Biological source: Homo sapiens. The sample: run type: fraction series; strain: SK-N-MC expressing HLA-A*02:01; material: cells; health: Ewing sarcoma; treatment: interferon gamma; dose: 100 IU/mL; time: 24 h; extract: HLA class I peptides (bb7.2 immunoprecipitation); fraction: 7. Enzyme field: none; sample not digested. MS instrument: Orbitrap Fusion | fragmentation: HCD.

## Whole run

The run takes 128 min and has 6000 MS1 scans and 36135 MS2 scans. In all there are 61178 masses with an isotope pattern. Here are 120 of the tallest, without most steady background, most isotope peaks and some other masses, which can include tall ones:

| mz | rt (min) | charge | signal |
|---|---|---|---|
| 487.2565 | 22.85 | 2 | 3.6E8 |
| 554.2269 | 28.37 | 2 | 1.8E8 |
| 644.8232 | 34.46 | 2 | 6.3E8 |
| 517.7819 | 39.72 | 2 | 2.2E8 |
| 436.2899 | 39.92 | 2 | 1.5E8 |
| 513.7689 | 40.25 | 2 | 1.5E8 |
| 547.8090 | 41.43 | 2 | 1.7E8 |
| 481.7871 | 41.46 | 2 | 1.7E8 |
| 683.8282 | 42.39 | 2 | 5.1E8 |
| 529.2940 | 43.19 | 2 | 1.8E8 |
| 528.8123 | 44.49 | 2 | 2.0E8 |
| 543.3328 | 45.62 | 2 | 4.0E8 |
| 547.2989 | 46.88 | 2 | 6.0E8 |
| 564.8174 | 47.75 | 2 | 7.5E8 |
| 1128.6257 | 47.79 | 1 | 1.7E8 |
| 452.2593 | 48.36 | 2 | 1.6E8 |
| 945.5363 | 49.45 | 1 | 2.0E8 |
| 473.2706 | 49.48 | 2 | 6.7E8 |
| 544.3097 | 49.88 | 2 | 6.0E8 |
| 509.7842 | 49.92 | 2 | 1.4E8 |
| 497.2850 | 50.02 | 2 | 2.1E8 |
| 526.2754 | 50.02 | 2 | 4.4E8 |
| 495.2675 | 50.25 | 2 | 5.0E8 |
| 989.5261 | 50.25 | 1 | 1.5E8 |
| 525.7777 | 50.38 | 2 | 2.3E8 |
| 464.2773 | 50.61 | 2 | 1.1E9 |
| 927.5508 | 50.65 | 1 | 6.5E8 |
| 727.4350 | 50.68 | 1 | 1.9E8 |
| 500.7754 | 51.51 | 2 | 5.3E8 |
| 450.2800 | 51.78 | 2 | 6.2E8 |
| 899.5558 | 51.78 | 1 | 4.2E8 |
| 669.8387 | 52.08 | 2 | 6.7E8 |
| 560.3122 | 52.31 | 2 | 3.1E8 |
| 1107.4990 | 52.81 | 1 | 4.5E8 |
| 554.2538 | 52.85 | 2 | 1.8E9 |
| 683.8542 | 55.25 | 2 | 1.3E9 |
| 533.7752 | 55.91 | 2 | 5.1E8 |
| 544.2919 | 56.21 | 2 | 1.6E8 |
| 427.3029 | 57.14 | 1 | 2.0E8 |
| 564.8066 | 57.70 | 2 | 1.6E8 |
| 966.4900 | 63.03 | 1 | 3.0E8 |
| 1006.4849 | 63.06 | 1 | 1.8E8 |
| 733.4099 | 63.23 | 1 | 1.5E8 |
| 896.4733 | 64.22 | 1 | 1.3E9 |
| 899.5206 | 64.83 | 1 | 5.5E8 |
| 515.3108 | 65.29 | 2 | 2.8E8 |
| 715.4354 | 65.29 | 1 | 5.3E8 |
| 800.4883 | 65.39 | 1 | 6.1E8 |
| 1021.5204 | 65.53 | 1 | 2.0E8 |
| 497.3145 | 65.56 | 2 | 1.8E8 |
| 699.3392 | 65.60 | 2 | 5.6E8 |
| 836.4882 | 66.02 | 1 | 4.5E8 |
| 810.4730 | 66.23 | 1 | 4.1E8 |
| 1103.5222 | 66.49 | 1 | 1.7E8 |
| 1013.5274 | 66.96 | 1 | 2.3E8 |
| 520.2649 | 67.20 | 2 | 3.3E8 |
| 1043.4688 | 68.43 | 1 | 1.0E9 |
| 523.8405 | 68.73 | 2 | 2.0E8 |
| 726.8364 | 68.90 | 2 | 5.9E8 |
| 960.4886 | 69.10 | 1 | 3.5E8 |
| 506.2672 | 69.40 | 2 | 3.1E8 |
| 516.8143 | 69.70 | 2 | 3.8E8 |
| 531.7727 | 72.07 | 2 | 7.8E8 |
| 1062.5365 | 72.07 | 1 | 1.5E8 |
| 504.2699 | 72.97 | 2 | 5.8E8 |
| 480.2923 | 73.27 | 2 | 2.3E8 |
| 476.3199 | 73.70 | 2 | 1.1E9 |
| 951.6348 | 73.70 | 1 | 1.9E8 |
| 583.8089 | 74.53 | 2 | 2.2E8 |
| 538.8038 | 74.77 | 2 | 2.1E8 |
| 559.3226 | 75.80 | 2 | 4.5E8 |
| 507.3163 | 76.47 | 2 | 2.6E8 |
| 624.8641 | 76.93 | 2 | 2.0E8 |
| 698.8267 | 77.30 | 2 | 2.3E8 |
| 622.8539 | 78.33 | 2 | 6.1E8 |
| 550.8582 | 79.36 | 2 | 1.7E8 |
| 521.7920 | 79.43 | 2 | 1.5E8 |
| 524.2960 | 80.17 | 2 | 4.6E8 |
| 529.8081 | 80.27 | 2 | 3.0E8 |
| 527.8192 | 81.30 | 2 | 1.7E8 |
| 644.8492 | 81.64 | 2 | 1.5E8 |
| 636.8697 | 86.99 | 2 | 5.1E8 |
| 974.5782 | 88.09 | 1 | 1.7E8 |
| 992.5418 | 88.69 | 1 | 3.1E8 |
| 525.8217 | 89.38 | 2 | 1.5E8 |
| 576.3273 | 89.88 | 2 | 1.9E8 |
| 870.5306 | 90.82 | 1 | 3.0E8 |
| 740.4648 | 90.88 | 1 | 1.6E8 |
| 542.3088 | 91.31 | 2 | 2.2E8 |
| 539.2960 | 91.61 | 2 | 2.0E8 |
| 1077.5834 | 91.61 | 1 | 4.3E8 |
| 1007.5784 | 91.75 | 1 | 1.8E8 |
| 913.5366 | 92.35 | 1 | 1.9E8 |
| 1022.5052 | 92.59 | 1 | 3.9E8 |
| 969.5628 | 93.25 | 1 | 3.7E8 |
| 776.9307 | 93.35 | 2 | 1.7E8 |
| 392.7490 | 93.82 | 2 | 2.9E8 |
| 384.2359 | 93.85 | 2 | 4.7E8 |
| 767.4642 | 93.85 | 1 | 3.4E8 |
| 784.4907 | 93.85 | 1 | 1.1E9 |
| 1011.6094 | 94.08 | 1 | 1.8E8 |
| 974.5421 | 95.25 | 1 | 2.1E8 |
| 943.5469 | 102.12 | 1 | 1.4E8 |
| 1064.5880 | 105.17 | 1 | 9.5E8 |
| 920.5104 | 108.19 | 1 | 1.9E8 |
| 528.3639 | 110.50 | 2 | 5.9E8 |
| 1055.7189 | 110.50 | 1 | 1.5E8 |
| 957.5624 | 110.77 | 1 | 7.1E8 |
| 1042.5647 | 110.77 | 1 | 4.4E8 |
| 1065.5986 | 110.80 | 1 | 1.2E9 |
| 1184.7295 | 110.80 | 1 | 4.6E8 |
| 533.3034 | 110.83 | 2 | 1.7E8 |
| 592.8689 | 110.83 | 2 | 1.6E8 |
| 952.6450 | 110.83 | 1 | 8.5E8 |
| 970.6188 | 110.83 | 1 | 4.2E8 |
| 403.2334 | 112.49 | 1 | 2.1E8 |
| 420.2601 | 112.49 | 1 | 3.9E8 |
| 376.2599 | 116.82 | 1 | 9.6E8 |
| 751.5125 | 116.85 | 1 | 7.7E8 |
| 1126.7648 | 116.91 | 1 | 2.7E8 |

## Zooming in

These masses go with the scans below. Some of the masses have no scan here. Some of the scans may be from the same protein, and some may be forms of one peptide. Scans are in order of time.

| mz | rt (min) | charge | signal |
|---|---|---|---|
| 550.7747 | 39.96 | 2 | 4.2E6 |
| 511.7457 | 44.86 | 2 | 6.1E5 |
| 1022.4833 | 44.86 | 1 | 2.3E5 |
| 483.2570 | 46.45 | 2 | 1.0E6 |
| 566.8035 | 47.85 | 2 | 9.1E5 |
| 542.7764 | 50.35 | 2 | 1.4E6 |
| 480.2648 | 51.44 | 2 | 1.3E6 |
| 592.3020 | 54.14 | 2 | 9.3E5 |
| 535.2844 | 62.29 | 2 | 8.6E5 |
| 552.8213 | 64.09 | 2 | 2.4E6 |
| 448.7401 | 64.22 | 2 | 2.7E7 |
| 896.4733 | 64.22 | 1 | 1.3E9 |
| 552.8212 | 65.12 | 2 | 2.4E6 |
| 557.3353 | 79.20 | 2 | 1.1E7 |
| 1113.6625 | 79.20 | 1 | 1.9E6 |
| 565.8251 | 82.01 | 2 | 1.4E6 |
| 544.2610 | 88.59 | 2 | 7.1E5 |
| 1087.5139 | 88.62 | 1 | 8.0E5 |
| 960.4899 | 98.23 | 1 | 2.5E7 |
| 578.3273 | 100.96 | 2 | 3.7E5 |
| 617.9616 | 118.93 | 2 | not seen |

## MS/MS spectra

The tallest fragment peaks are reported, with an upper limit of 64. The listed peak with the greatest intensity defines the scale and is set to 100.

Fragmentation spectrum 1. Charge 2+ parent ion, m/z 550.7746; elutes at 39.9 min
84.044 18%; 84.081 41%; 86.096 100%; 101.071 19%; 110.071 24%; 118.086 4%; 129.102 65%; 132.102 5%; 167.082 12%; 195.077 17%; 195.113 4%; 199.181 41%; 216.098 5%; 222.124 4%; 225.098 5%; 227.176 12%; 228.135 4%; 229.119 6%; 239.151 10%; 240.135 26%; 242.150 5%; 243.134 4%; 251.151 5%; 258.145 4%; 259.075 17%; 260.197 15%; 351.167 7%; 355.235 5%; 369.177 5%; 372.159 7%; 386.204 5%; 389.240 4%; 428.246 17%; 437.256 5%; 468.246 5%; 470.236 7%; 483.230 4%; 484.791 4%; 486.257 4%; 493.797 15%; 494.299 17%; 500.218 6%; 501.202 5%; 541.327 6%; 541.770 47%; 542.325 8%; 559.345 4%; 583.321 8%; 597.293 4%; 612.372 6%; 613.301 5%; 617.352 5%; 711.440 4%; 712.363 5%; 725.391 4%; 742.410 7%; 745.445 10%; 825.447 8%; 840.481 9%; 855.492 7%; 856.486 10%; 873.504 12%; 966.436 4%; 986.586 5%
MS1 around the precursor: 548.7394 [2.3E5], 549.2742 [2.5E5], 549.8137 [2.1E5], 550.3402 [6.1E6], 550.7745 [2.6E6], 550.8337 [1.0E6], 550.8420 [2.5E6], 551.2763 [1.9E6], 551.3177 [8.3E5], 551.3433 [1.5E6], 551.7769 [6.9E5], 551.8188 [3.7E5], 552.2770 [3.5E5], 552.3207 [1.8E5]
Likeliest peptide: QM[Oxidation]LEIHSQV
How sure: very high
From: Spermatogenesis-associated protein 2 (SPATA2, Q9UM82)
Interpreted peaks:
imm E-H2O 84.044
imm L/I 86.096
a1+ 101.071
imm H 110.071
y1+ 118.086
y2-H2O+ 228.135
y2-NH3+ 229.119
b2-NH3+ 259.075
b3-NH3+ 372.159
y4+ 470.236
b8-H2O++ 483.230
b4-H2O+ 500.218
b4-NH3+ 501.202
precursor-H2O++ 541.770
y5+ 583.321
b5-H2O+ 613.301
y6+ 712.363
y7+ 825.447
b8-NH3+ 966.436
Further peaks fit a co-eluting peptide: LLQKEVEKL (2+, m/z 550.34): y1+ 132.102, b2+ 227.176, y2+ 260.197, b3+ 355.235, y3+ 389.240, b5+ 612.372, y5+ 617.352, b6+ 711.440, y6+ 745.445, b7+ 840.481, y7+ 873.504, y8+ 986.586

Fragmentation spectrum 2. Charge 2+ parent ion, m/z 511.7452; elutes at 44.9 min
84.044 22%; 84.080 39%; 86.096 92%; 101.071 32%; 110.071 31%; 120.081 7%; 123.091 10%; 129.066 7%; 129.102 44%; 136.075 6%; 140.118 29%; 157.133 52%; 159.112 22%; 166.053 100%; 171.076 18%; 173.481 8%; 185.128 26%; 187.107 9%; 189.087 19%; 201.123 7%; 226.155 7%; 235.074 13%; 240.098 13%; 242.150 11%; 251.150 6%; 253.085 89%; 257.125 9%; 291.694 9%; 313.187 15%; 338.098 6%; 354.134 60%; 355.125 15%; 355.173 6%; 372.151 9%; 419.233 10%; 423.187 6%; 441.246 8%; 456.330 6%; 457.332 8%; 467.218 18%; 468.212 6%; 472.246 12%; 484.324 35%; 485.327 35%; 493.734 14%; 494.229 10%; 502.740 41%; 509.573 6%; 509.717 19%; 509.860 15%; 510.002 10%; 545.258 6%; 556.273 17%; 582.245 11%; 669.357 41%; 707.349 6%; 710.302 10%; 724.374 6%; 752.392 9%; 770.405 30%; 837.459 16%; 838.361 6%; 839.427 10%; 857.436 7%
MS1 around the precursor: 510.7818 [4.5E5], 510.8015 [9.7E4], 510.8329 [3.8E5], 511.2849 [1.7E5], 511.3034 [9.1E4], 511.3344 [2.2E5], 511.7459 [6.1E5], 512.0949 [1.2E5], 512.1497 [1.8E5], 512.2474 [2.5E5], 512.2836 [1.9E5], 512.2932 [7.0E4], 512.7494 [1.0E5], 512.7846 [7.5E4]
Likeliest peptide: ALQQDLTSM[Oxidation]
How sure: very high
From: Erlin-2 (ERLIN2, O94905)
Interpreted peaks:
imm Q-NH3 84.044
imm L/I 86.096
imm Q 101.071
a2+ 157.133
y1+ 166.053
b2+ 185.128
y2-CH4SO+ 189.087
y2-H2O+ 235.074
int. LQ 242.150
y2+ 253.085
int. QQ 257.125
b3+ 313.187
y3+ 354.134
int. QQD 372.151
b4+ 441.246
y4+ 467.218
precursor-H2O++ 502.740
b5+ 556.273
y5+ 582.245
b6+ 669.357
y6+ 710.302
b7-H2O+ 752.392
b7+ 770.405
y7+ 838.361
b8-H2O+ 839.427
b8+ 857.436

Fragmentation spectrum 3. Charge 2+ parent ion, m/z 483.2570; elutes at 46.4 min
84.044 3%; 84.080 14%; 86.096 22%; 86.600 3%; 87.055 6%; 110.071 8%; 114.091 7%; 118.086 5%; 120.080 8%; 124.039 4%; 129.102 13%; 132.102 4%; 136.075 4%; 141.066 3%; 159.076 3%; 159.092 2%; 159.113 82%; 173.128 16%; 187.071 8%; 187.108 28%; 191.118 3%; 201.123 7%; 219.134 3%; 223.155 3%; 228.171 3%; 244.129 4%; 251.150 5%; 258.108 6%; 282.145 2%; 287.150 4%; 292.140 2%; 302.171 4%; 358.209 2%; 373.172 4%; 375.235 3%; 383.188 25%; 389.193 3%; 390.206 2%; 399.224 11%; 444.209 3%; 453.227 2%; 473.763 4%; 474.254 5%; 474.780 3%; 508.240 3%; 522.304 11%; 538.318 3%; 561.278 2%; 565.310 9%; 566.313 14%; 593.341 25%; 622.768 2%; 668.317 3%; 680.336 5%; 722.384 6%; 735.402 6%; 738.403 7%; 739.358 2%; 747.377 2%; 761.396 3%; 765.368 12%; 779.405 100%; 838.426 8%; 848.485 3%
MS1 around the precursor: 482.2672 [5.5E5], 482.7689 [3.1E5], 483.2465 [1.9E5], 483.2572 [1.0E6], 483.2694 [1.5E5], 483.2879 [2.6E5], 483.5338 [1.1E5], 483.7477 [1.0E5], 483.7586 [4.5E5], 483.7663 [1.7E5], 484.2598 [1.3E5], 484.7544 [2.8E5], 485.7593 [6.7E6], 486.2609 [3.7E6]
Likeliest peptide: SVGEAFRTV
How sure: very high
From: Limbin (EVC2, Q86UK5)
Interpreted peaks:
imm E-H2O 84.044
y1+ 118.086
imm F 120.080
int. GE-CO 159.076
a2+ 159.113
int. GE 187.071
b2+ 187.108
y2-H2O+ 201.123
y2+ 219.134
b3+ 244.129
int. GEA 258.108
y3-NH3+ 358.209
b4+ 373.172
y3+ 375.235
y7++ 390.206
b5+ 444.209
precursor-H2O++ 474.254
y4+ 522.304
y5+ 593.341
y6+ 722.384
b7+ 747.377
y7-H2O+ 761.396
y7+ 779.405

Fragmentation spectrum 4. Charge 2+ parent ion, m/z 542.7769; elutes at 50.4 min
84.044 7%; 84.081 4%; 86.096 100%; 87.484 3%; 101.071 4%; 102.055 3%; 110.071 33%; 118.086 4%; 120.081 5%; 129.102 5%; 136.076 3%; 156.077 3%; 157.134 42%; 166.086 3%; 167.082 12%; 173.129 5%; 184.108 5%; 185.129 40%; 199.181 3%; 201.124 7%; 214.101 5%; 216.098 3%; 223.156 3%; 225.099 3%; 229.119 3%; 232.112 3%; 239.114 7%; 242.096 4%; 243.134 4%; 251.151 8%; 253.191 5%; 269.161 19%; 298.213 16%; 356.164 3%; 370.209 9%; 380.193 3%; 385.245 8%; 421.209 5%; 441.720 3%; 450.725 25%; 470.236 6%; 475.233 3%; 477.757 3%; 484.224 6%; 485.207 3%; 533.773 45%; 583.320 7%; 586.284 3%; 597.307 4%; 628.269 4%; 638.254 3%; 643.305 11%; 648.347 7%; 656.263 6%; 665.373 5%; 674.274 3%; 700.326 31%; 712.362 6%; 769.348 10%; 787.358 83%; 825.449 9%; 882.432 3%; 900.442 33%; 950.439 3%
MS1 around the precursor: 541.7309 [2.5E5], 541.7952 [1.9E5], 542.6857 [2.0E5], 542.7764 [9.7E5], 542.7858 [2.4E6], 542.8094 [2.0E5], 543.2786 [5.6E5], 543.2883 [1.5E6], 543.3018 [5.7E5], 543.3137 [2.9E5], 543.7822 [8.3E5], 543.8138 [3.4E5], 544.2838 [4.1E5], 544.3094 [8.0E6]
Against scan 1, the neutral mass is about 16.00 Da lighter. Recurring here: scan 1's y1+, y4+, y5+, y6+ and y7+.
Likeliest peptide: QMLEIHSQV
How sure: very high
From: Spermatogenesis-associated protein 2 (SPATA2, Q9UM82)
Interpreted peaks:
imm E-H2O 84.044
imm L/I 86.096
a1+ 101.071
imm E 102.055
imm H 110.071
y1+ 118.086
y2-NH3+ 229.119
a2+ 232.112
b2-H2O+ 242.096
b3-NH3+ 356.164
int. EIH 380.193
y4+ 470.236
b8-H2O++ 475.233
b4-H2O+ 484.224
b4-NH3+ 485.207
precursor-H2O++ 533.773
y5+ 583.320
b5-H2O+ 597.307
y6+ 712.362
y7+ 825.449
b8-NH3+ 950.439
Further peaks fit a co-eluting peptide: ALISGGTDTHL (2+, m/z 542.79): b2+ 185.129, y2+ 269.161, b3+ 298.213, y3+ 370.209, b4+ 385.245, y5+ 586.284, y6+ 643.305, y7+ 700.326, y8+ 787.358, y9+ 900.442

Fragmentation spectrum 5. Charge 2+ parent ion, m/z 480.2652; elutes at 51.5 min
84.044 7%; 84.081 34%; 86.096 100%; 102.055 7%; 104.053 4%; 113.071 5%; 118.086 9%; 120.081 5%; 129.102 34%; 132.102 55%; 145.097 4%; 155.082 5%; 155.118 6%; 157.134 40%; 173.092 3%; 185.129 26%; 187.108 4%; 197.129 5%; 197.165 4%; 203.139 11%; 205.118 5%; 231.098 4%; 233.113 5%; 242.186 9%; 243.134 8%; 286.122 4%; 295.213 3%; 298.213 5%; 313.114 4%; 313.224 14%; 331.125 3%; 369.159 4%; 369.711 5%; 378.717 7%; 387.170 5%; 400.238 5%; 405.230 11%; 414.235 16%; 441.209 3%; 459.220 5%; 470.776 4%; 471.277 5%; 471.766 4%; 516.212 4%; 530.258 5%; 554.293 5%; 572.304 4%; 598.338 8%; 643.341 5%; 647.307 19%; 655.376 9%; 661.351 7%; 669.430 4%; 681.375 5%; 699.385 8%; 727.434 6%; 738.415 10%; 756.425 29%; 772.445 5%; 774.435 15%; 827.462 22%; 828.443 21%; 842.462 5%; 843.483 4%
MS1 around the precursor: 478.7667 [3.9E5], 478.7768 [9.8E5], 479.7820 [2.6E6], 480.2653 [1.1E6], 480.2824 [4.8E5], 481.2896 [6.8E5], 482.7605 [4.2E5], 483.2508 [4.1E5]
Likeliest peptide: KLAPGMTEI
How sure: very high
From: Suppressor of cytokine signaling 5 (SOCS5, O75159)
Interpreted peaks:
imm E-H2O 84.044
imm K-NH3 84.081
imm L/I 86.096
imm E 102.055
imm M 104.053
y1+ 132.102
b4-NH3++ 197.129
b2+ 242.186
y2-H2O+ 243.134
int. PGM 286.122
b3-H2O+ 295.213
b3+ 313.224
int. PGMT 387.170
int. PGMTE 516.212
b6+ 598.338
y6+ 647.307
b7-H2O+ 681.375
b7+ 699.385

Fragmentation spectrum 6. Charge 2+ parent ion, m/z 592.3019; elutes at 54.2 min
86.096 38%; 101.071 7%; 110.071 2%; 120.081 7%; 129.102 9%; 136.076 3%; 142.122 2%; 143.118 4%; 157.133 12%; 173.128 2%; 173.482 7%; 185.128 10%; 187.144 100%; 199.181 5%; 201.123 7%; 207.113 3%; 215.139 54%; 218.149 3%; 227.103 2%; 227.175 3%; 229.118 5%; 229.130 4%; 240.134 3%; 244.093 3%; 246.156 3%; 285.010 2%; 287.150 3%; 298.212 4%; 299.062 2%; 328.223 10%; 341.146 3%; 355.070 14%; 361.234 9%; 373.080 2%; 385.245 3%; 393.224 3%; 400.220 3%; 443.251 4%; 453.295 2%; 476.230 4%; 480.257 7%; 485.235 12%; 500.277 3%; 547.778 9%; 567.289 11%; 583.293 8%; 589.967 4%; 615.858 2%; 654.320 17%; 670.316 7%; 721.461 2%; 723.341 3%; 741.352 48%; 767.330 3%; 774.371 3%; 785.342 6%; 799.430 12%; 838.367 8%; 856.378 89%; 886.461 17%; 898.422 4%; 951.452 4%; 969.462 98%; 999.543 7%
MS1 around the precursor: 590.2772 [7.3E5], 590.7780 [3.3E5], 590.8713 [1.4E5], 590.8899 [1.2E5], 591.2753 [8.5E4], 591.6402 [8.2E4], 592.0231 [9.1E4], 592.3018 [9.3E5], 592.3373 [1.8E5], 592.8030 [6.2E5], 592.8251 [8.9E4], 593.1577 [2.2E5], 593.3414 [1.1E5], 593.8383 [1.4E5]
Likeliest peptide: TLIDSSSSFRA
How sure: very high
From: Rap guanine nucleotide exchange factor 1 (RAPGEF1, Q13905)
Interpreted peaks:
imm L/I 86.096
imm F 120.081
a2+ 187.144
int. LI-CO 199.181
int. ID-CO 201.123
b2+ 215.139
int. LI 227.175
int. ID 229.118
y2-NH3+ 229.130
y2+ 246.156
b3+ 328.223
y3+ 393.224
b4+ 443.251
y9-H2O++ 476.230
y4+ 480.257
y9++ 485.235
b10++ 547.778
y5+ 567.289
precursor-H2O++ 583.293
y6+ 654.320
y7-H2O+ 723.341
y7+ 741.352
y8-H2O+ 838.367
y8+ 856.378
y9-H2O+ 951.452
y9+ 969.462

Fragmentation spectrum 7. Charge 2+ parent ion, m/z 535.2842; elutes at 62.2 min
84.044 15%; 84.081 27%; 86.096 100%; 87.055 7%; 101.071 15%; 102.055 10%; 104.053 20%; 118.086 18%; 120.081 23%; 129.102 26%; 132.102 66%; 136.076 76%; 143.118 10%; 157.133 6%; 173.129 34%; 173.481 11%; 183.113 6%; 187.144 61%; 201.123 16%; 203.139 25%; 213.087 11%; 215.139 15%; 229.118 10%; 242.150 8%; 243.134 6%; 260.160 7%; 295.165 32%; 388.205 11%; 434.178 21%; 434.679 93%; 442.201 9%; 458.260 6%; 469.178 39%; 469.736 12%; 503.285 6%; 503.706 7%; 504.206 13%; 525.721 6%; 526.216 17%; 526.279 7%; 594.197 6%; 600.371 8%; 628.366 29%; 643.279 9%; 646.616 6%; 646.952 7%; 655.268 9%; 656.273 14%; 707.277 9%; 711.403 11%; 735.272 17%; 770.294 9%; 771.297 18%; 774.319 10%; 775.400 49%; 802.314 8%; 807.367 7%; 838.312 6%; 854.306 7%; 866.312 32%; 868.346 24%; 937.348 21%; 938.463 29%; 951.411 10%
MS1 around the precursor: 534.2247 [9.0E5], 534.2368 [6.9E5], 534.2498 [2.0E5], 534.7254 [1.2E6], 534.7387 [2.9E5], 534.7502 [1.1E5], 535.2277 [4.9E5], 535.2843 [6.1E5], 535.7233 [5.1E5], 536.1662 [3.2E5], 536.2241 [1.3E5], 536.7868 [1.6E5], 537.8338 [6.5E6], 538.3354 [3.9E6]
Likeliest peptide: KISEGLM[Oxidation]YL
How sure: very high
From: Glypican-2 (GPC2, Q8N158)
Interpreted peaks:
imm E-H2O 84.044
imm K-NH3 84.081
imm L/I 86.096
imm E 102.055
imm M 104.053
y1+ 132.102
imm Y 136.076
y2+ 295.165
b7++ 388.205
y3+ 442.201
b4+ 458.260
b8++ 469.736
precursor-CH4SO++ 503.285
precursor-H2O++ 526.279
a6+ 600.371
b6+ 628.366
b7-CH4SO+ 711.403
b7+ 775.400
b8+ 938.463

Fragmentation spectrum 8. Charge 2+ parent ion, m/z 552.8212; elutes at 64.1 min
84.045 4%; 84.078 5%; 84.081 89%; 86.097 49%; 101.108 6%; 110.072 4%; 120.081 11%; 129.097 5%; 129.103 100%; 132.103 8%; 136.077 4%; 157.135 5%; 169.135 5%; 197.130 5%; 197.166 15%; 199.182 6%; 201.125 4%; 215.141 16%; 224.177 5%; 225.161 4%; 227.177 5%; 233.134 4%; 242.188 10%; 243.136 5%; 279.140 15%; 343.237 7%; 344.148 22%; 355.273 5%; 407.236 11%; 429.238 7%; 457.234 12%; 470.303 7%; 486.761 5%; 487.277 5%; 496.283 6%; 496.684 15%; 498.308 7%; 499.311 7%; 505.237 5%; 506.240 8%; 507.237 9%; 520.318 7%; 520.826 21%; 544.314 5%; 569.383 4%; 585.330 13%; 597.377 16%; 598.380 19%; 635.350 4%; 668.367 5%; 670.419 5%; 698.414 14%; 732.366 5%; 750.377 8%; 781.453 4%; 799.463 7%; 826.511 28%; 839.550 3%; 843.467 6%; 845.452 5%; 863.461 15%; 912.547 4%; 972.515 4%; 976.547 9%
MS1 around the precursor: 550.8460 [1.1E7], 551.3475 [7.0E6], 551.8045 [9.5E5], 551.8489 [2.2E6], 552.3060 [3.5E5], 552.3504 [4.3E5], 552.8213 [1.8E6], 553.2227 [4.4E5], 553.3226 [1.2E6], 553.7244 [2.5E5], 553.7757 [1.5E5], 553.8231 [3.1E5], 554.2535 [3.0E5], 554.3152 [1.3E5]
Likeliest peptide: KLLDDIKM[Oxidation]L
How sure: very high
From: Syntaxin-binding protein 3 (STXBP3, O00186)
Interpreted peaks:
imm K-NH3 84.081
imm L/I 86.097
a1+ 101.108
y1+ 132.103
y2-CH4SO+ 215.141
b2-H2O+ 224.177
b2-NH3+ 225.161
b2+ 242.188
y2+ 279.140
y3-CH4SO+ 343.237
int. LDD 344.148
b3+ 355.273
y3+ 407.236
int. LLDD 457.234
b4+ 470.303
b8++ 487.277
y4+ 520.318
precursor-CH4SO++ 520.826
precursor-NH3++ 544.314
b5+ 585.330
y5+ 635.350
a6+ 670.419
b6+ 698.414
y6-H2O+ 732.366
y6+ 750.377
y7-CH4SO+ 799.463
b7+ 826.511
y7-H2O+ 845.452
y7+ 863.461
y8-CH4SO+ 912.547
y8+ 976.547

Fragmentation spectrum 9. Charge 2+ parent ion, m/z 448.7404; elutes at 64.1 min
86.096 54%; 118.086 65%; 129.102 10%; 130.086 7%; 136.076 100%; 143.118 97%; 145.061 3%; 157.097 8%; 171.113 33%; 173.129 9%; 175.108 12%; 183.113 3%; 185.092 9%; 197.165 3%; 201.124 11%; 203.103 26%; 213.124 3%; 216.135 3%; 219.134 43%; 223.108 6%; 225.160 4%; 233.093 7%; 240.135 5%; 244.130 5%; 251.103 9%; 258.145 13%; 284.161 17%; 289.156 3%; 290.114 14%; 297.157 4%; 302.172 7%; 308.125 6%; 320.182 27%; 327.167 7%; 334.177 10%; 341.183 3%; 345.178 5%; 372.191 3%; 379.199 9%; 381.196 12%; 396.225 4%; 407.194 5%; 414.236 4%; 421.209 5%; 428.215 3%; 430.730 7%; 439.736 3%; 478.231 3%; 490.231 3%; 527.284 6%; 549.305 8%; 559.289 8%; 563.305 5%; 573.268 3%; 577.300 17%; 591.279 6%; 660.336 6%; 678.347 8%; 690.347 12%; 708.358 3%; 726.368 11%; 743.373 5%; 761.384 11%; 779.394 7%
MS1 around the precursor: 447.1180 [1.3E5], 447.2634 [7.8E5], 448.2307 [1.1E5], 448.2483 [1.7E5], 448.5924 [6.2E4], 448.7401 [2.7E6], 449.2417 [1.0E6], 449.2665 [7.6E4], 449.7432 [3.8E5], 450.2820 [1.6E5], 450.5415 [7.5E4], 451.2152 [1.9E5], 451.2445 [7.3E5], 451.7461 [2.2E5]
Likeliest peptide: GLYSGVTTV
How sure: very high
From: Ribonucleoside-diphosphate reductase large subunit (RRM1, P23921)
Interpreted peaks:
imm L/I 86.096
y1+ 118.086
int. GV-CO 129.102
imm Y 136.076
a2+ 143.118
int. SG 145.061
int. GV 157.097
b2+ 171.113
int. TT-CO 175.108
int. TT-H2O 185.092
y2-H2O+ 201.124
int. TT 203.103
y2+ 219.134
int. YS-CO 223.108
int. YS-H2O 233.093
int. GVT-H2O 240.135
int. SGV 244.130
int. YS 251.103
int. GVT 258.145
int. YSG-H2O 290.114
y3-H2O+ 302.172
int. YSG 308.125
y3+ 320.182
b3+ 334.177
int. SGVT 345.178
int. YSGV 407.194
b4+ 421.209
precursor-H2O++ 439.736
b5+ 478.231
a6+ 549.305
b6-H2O+ 559.289
y6+ 563.305
b6+ 577.300
b7-H2O+ 660.336
b7+ 678.347
y7-H2O+ 708.358
y7+ 726.368
b8-H2O+ 761.384
b8+ 779.394

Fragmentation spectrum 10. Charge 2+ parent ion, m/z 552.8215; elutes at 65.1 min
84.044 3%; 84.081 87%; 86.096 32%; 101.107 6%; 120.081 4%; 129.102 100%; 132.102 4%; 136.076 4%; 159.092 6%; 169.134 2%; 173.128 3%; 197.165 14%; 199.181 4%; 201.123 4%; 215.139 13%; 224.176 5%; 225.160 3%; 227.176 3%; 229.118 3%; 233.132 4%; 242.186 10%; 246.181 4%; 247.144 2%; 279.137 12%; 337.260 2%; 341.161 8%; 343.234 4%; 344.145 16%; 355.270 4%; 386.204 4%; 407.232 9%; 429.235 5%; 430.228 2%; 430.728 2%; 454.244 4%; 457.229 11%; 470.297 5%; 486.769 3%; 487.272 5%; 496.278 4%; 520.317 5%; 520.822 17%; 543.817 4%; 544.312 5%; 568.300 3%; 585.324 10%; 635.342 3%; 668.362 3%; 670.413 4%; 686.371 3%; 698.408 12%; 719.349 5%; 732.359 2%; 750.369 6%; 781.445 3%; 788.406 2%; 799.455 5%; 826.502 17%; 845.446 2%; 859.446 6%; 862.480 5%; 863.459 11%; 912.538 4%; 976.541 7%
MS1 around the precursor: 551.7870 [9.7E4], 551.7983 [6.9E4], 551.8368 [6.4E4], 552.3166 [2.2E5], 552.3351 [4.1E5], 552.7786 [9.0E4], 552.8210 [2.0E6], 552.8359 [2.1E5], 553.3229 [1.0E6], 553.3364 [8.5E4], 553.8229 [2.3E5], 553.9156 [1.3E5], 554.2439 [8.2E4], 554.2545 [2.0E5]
The same precursor as scan 8. The peaks in common include that scan's y1+, y2+, y3+, y4+, y5+, y6+, y7+ and y8+.
Likeliest peptide: KLLDDIKM[Oxidation]L
How sure: very high
From: Syntaxin-binding protein 3 (STXBP3, O00186)
Interpreted peaks:
imm K-NH3 84.081
imm L/I 86.096
a1+ 101.107
y1+ 132.102
y2-CH4SO+ 215.139
b2-H2O+ 224.176
b2-NH3+ 225.160
b2+ 242.186
y2+ 279.137
b3-H2O+ 337.260
y3-CH4SO+ 343.234
int. LDD 344.145
b3+ 355.270
y3+ 407.232
int. LLDD 457.229
b4+ 470.297
b8++ 487.272
y4+ 520.317
precursor-CH4SO++ 520.822
precursor-H2O++ 543.817
precursor-NH3++ 544.312
b5-NH3+ 568.300
b5+ 585.324
y5+ 635.342
a6+ 670.413
y6-CH4SO+ 686.371
b6+ 698.408
y6-H2O+ 732.359
y6+ 750.369
y7-CH4SO+ 799.455
b7+ 826.502
y7-H2O+ 845.446
y7+ 863.459
y8-CH4SO+ 912.538
y8+ 976.541

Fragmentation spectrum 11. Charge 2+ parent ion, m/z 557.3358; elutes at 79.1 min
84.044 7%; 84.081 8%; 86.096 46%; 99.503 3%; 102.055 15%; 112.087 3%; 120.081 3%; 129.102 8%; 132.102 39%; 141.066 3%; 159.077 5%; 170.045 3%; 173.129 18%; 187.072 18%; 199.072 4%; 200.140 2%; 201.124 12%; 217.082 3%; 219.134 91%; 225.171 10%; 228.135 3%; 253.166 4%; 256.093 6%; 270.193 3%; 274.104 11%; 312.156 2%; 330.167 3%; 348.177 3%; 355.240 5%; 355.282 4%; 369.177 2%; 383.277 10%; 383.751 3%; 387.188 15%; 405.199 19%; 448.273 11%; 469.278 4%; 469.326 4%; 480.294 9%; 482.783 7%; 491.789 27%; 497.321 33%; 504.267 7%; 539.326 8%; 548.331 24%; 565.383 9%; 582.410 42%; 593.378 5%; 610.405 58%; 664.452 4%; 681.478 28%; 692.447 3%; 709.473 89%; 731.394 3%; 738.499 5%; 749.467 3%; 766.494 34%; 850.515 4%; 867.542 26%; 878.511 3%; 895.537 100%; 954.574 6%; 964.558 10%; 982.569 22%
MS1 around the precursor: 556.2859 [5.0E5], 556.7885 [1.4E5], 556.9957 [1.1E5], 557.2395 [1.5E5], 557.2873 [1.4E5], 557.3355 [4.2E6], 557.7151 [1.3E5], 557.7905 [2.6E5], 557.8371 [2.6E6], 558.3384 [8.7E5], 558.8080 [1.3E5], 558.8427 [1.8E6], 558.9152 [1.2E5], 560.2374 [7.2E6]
Likeliest peptide: RLINLVGESL
How sure: very high
From: Large proline-rich protein BAG6 (BAG6, P46379)
Interpreted peaks:
imm E-H2O 84.044
imm L/I 86.096
imm E 102.055
imm R-NH3 112.087
y1+ 132.102
int. GE-CO 159.077
int. GE 187.072
int. ES-H2O 199.072
int. IN-CO 200.140
y2-H2O+ 201.124
int. ES 217.082
y2+ 219.134
int. IN 228.135
b2-NH3+ 253.166
int. GES-H2O 256.093
b2+ 270.193
int. GES 274.104
y3-H2O+ 330.167
y3+ 348.177
b6++ 355.240
a3+ 355.282
b3+ 383.277
b7++ 383.751
y4-H2O+ 387.188
y4+ 405.199
b8++ 448.273
a4+ 469.326
b4-NH3+ 480.294
b9-H2O++ 482.783
b9++ 491.789
b4+ 497.321
y5+ 504.267
precursor-H2O++ 548.331
a5+ 582.410
b5-NH3+ 593.378
b5+ 610.405
a6+ 681.478
b6-NH3+ 692.447
b6+ 709.473
y7+ 731.394
a7+ 738.499
b7-NH3+ 749.467
b7+ 766.494
a8+ 867.542
b8-NH3+ 878.511
b8+ 895.537
a9+ 954.574
b9-H2O+ 964.558
b9+ 982.569

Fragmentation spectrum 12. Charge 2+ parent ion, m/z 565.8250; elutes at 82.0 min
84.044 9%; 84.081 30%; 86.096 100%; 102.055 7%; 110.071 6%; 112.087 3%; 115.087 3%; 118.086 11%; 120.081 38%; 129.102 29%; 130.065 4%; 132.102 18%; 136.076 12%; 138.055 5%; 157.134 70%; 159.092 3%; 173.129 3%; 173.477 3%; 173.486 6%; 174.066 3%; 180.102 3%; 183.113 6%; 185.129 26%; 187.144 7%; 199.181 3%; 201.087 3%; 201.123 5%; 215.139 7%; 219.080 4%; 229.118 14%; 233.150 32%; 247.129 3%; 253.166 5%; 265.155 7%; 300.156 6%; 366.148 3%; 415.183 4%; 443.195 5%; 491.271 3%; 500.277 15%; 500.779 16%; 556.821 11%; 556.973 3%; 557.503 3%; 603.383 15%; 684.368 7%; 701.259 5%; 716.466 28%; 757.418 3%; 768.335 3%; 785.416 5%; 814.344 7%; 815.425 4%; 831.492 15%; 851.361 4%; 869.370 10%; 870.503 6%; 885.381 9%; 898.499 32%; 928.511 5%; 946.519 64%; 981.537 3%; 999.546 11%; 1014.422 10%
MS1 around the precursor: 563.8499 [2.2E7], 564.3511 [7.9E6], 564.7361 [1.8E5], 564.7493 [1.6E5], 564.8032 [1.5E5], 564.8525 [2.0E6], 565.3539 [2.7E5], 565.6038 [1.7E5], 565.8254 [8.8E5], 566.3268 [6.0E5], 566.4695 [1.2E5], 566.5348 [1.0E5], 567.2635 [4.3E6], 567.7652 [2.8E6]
Likeliest peptide: ALDDLRTLTL
How sure: very high
From: Limbin (EVC2, Q86UK5)
Interpreted peaks:
imm L/I 86.096
imm R-NH3 112.087
y1+ 132.102
a2+ 157.134
b2+ 185.129
int. LD-CO 201.123
y2-H2O+ 215.139
int. LD 229.118
y2+ 233.150
b3+ 300.156
b4+ 415.183
b9-H2O++ 491.271
b9++ 500.277
b9++ isotope 500.779
precursor-H2O++ 556.821
y5+ 603.383
b6+ 684.368
y6+ 716.466
a7+ 757.418
b7+ 785.416
y7+ 831.492
a8+ 870.503
b8+ 898.499
y8-H2O+ 928.511
y8+ 946.519
b9-H2O+ 981.537
b9+ 999.546
Further peaks fit a co-eluting peptide: AM[Oxidation]FYGDLAEV (2+, m/z 566.26): y1+ 118.086, b2+ 219.080, y2+ 247.129, b3+ 366.148, b6+ 701.259, b7+ 814.344, b8+ 885.381, b9+ 1014.422

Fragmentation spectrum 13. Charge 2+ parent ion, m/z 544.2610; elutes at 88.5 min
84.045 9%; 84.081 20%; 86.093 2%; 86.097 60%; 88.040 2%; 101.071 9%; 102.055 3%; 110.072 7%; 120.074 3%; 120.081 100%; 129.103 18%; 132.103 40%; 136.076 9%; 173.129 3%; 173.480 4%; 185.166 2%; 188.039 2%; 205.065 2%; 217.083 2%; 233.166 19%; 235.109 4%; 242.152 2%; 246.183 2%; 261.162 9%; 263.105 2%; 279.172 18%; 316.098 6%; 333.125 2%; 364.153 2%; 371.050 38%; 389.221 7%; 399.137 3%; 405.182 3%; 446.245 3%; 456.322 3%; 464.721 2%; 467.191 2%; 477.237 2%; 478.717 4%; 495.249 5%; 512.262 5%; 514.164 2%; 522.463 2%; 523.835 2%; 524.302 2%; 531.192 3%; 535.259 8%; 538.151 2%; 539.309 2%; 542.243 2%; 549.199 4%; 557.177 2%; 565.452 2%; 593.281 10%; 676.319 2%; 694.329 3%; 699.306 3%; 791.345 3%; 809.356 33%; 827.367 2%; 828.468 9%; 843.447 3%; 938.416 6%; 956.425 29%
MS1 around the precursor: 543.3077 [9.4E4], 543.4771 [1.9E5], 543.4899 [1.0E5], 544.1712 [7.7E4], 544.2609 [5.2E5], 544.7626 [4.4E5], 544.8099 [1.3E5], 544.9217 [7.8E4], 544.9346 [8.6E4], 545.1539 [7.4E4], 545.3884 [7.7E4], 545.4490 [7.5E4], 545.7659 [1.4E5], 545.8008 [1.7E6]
Likeliest peptide: FLQGM[Oxidation]TDFL
How sure: very high
From: Large proline-rich protein BAG6 (BAG6, P46379)
Interpreted peaks:
imm Q-NH3 84.045
imm L/I 86.097
imm D 88.040
imm Q 101.071
imm F 120.081
y1+ 132.103
int. GM[Oxidation] 205.065
int. TD 217.083
a2+ 233.166
int. DF-CO 235.109
int. LQ 242.152
b2+ 261.162
int. DF 263.105
y2+ 279.172
int. QGM[Oxidation] 333.125
int. TDF 364.153
b3+ 389.221
b4+ 446.245
y4-H2O+ 477.237
y4+ 495.249
precursor-CH4SO++ 512.262
precursor-H2O++ 535.259
b5+ 593.281
b6-H2O+ 676.319
b6+ 694.329
y6+ 699.306
b7-H2O+ 791.345
b7+ 809.356
y7+ 827.367
b8-H2O+ 938.416
b8+ 956.425

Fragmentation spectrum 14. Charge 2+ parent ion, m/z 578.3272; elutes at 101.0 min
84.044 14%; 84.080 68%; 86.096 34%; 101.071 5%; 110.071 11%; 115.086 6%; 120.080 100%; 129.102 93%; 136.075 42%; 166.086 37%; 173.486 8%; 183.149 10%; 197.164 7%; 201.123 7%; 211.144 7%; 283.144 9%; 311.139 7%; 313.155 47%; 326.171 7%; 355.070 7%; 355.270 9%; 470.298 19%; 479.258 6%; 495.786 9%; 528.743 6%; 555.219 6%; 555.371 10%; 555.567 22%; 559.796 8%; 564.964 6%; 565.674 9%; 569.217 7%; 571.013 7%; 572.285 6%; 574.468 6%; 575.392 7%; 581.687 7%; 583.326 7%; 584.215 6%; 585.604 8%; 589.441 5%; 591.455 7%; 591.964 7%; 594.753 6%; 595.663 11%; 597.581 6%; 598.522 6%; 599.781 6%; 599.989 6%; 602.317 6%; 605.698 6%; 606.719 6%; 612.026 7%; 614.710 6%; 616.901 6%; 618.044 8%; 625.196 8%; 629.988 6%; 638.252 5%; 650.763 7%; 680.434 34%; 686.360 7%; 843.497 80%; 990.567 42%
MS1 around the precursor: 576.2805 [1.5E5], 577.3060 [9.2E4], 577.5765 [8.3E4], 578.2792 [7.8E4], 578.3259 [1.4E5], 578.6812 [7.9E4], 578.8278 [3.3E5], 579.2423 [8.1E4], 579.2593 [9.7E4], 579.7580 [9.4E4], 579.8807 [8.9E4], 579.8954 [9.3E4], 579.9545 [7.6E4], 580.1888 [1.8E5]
Likeliest peptide: KILDPIYFF
How sure: very high
From: Protein broad-minded (TBC1D32, Q96NH3)
Interpreted peaks:
imm K-NH3 84.080
imm L/I 86.096
imm F 120.080
imm Y 136.075
y1+ 166.086
int. PI-CO 183.149
int. PI 211.144
int. YF-CO 283.144
int. YF 311.139
y2+ 313.155
int. LDP 326.171
b3+ 355.270
b4+ 470.298
b8++ 495.786
b6+ 680.434
y5+ 686.360
b7+ 843.497
b8+ 990.567

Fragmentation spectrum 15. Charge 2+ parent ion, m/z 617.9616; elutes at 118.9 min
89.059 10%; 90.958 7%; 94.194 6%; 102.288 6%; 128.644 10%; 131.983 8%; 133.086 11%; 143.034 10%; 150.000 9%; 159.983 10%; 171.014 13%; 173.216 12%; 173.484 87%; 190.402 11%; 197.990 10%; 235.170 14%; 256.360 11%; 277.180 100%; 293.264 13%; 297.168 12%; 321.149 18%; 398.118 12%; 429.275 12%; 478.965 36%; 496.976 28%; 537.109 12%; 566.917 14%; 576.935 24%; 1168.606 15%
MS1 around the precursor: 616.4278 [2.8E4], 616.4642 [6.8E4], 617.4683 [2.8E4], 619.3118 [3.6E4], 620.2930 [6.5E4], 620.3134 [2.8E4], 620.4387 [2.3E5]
Likeliest peptide: no confident match

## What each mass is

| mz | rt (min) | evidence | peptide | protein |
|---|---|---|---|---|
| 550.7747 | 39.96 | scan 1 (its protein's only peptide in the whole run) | QM[Oxidation]LEIHSQV | SPATA2 (rests on one peptide) |
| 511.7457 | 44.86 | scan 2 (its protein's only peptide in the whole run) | ALQQDLTSM[Oxidation] | ERLIN2 (rests on one peptide) |
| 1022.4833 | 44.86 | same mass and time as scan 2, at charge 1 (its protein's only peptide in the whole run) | ALQQDLTSM[Oxidation] | ERLIN2 (rests on one peptide) |
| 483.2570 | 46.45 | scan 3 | SVGEAFRTV | EVC2 |
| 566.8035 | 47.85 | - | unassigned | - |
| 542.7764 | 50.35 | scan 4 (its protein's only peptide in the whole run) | QMLEIHSQV | SPATA2 (rests on one peptide) |
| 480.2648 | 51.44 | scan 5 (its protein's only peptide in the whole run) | KLAPGMTEI | SOCS5 (rests on one peptide) |
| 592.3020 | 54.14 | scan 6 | TLIDSSSSFRA | RAPGEF1 |
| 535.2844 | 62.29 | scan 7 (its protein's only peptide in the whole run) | KISEGLM[Oxidation]YL | GPC2 (rests on one peptide) |
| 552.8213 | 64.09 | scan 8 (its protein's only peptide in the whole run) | KLLDDIKM[Oxidation]L | STXBP3 (rests on one peptide) |
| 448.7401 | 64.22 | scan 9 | GLYSGVTTV | RRM1 |
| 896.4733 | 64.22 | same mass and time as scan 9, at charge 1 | GLYSGVTTV | RRM1 |
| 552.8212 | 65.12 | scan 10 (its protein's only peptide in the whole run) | KLLDDIKM[Oxidation]L | STXBP3 (rests on one peptide) |
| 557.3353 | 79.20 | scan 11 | RLINLVGESL | BAG6 |
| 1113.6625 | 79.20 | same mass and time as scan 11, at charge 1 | RLINLVGESL | BAG6 |
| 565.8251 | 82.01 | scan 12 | ALDDLRTLTL | EVC2 |
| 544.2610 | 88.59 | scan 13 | FLQGM[Oxidation]TDFL | BAG6 |
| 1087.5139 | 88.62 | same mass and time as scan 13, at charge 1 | FLQGM[Oxidation]TDFL | BAG6 |
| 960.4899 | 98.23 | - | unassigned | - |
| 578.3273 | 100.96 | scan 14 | KILDPIYFF | TBC1D32 |
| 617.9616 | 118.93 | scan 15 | unassigned | - |

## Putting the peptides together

- Scans 3 and 12: 2 peptides of Limbin (EVC2, Q86UK5). These scans cover residues 692-700 and 732-741 of its 1308 residues.
- Scans 11 and 13: 2 peptides of Large proline-rich protein BAG6 (BAG6, P46379). These scans cover residues 321-330 and 642-650 of its 1132 residues.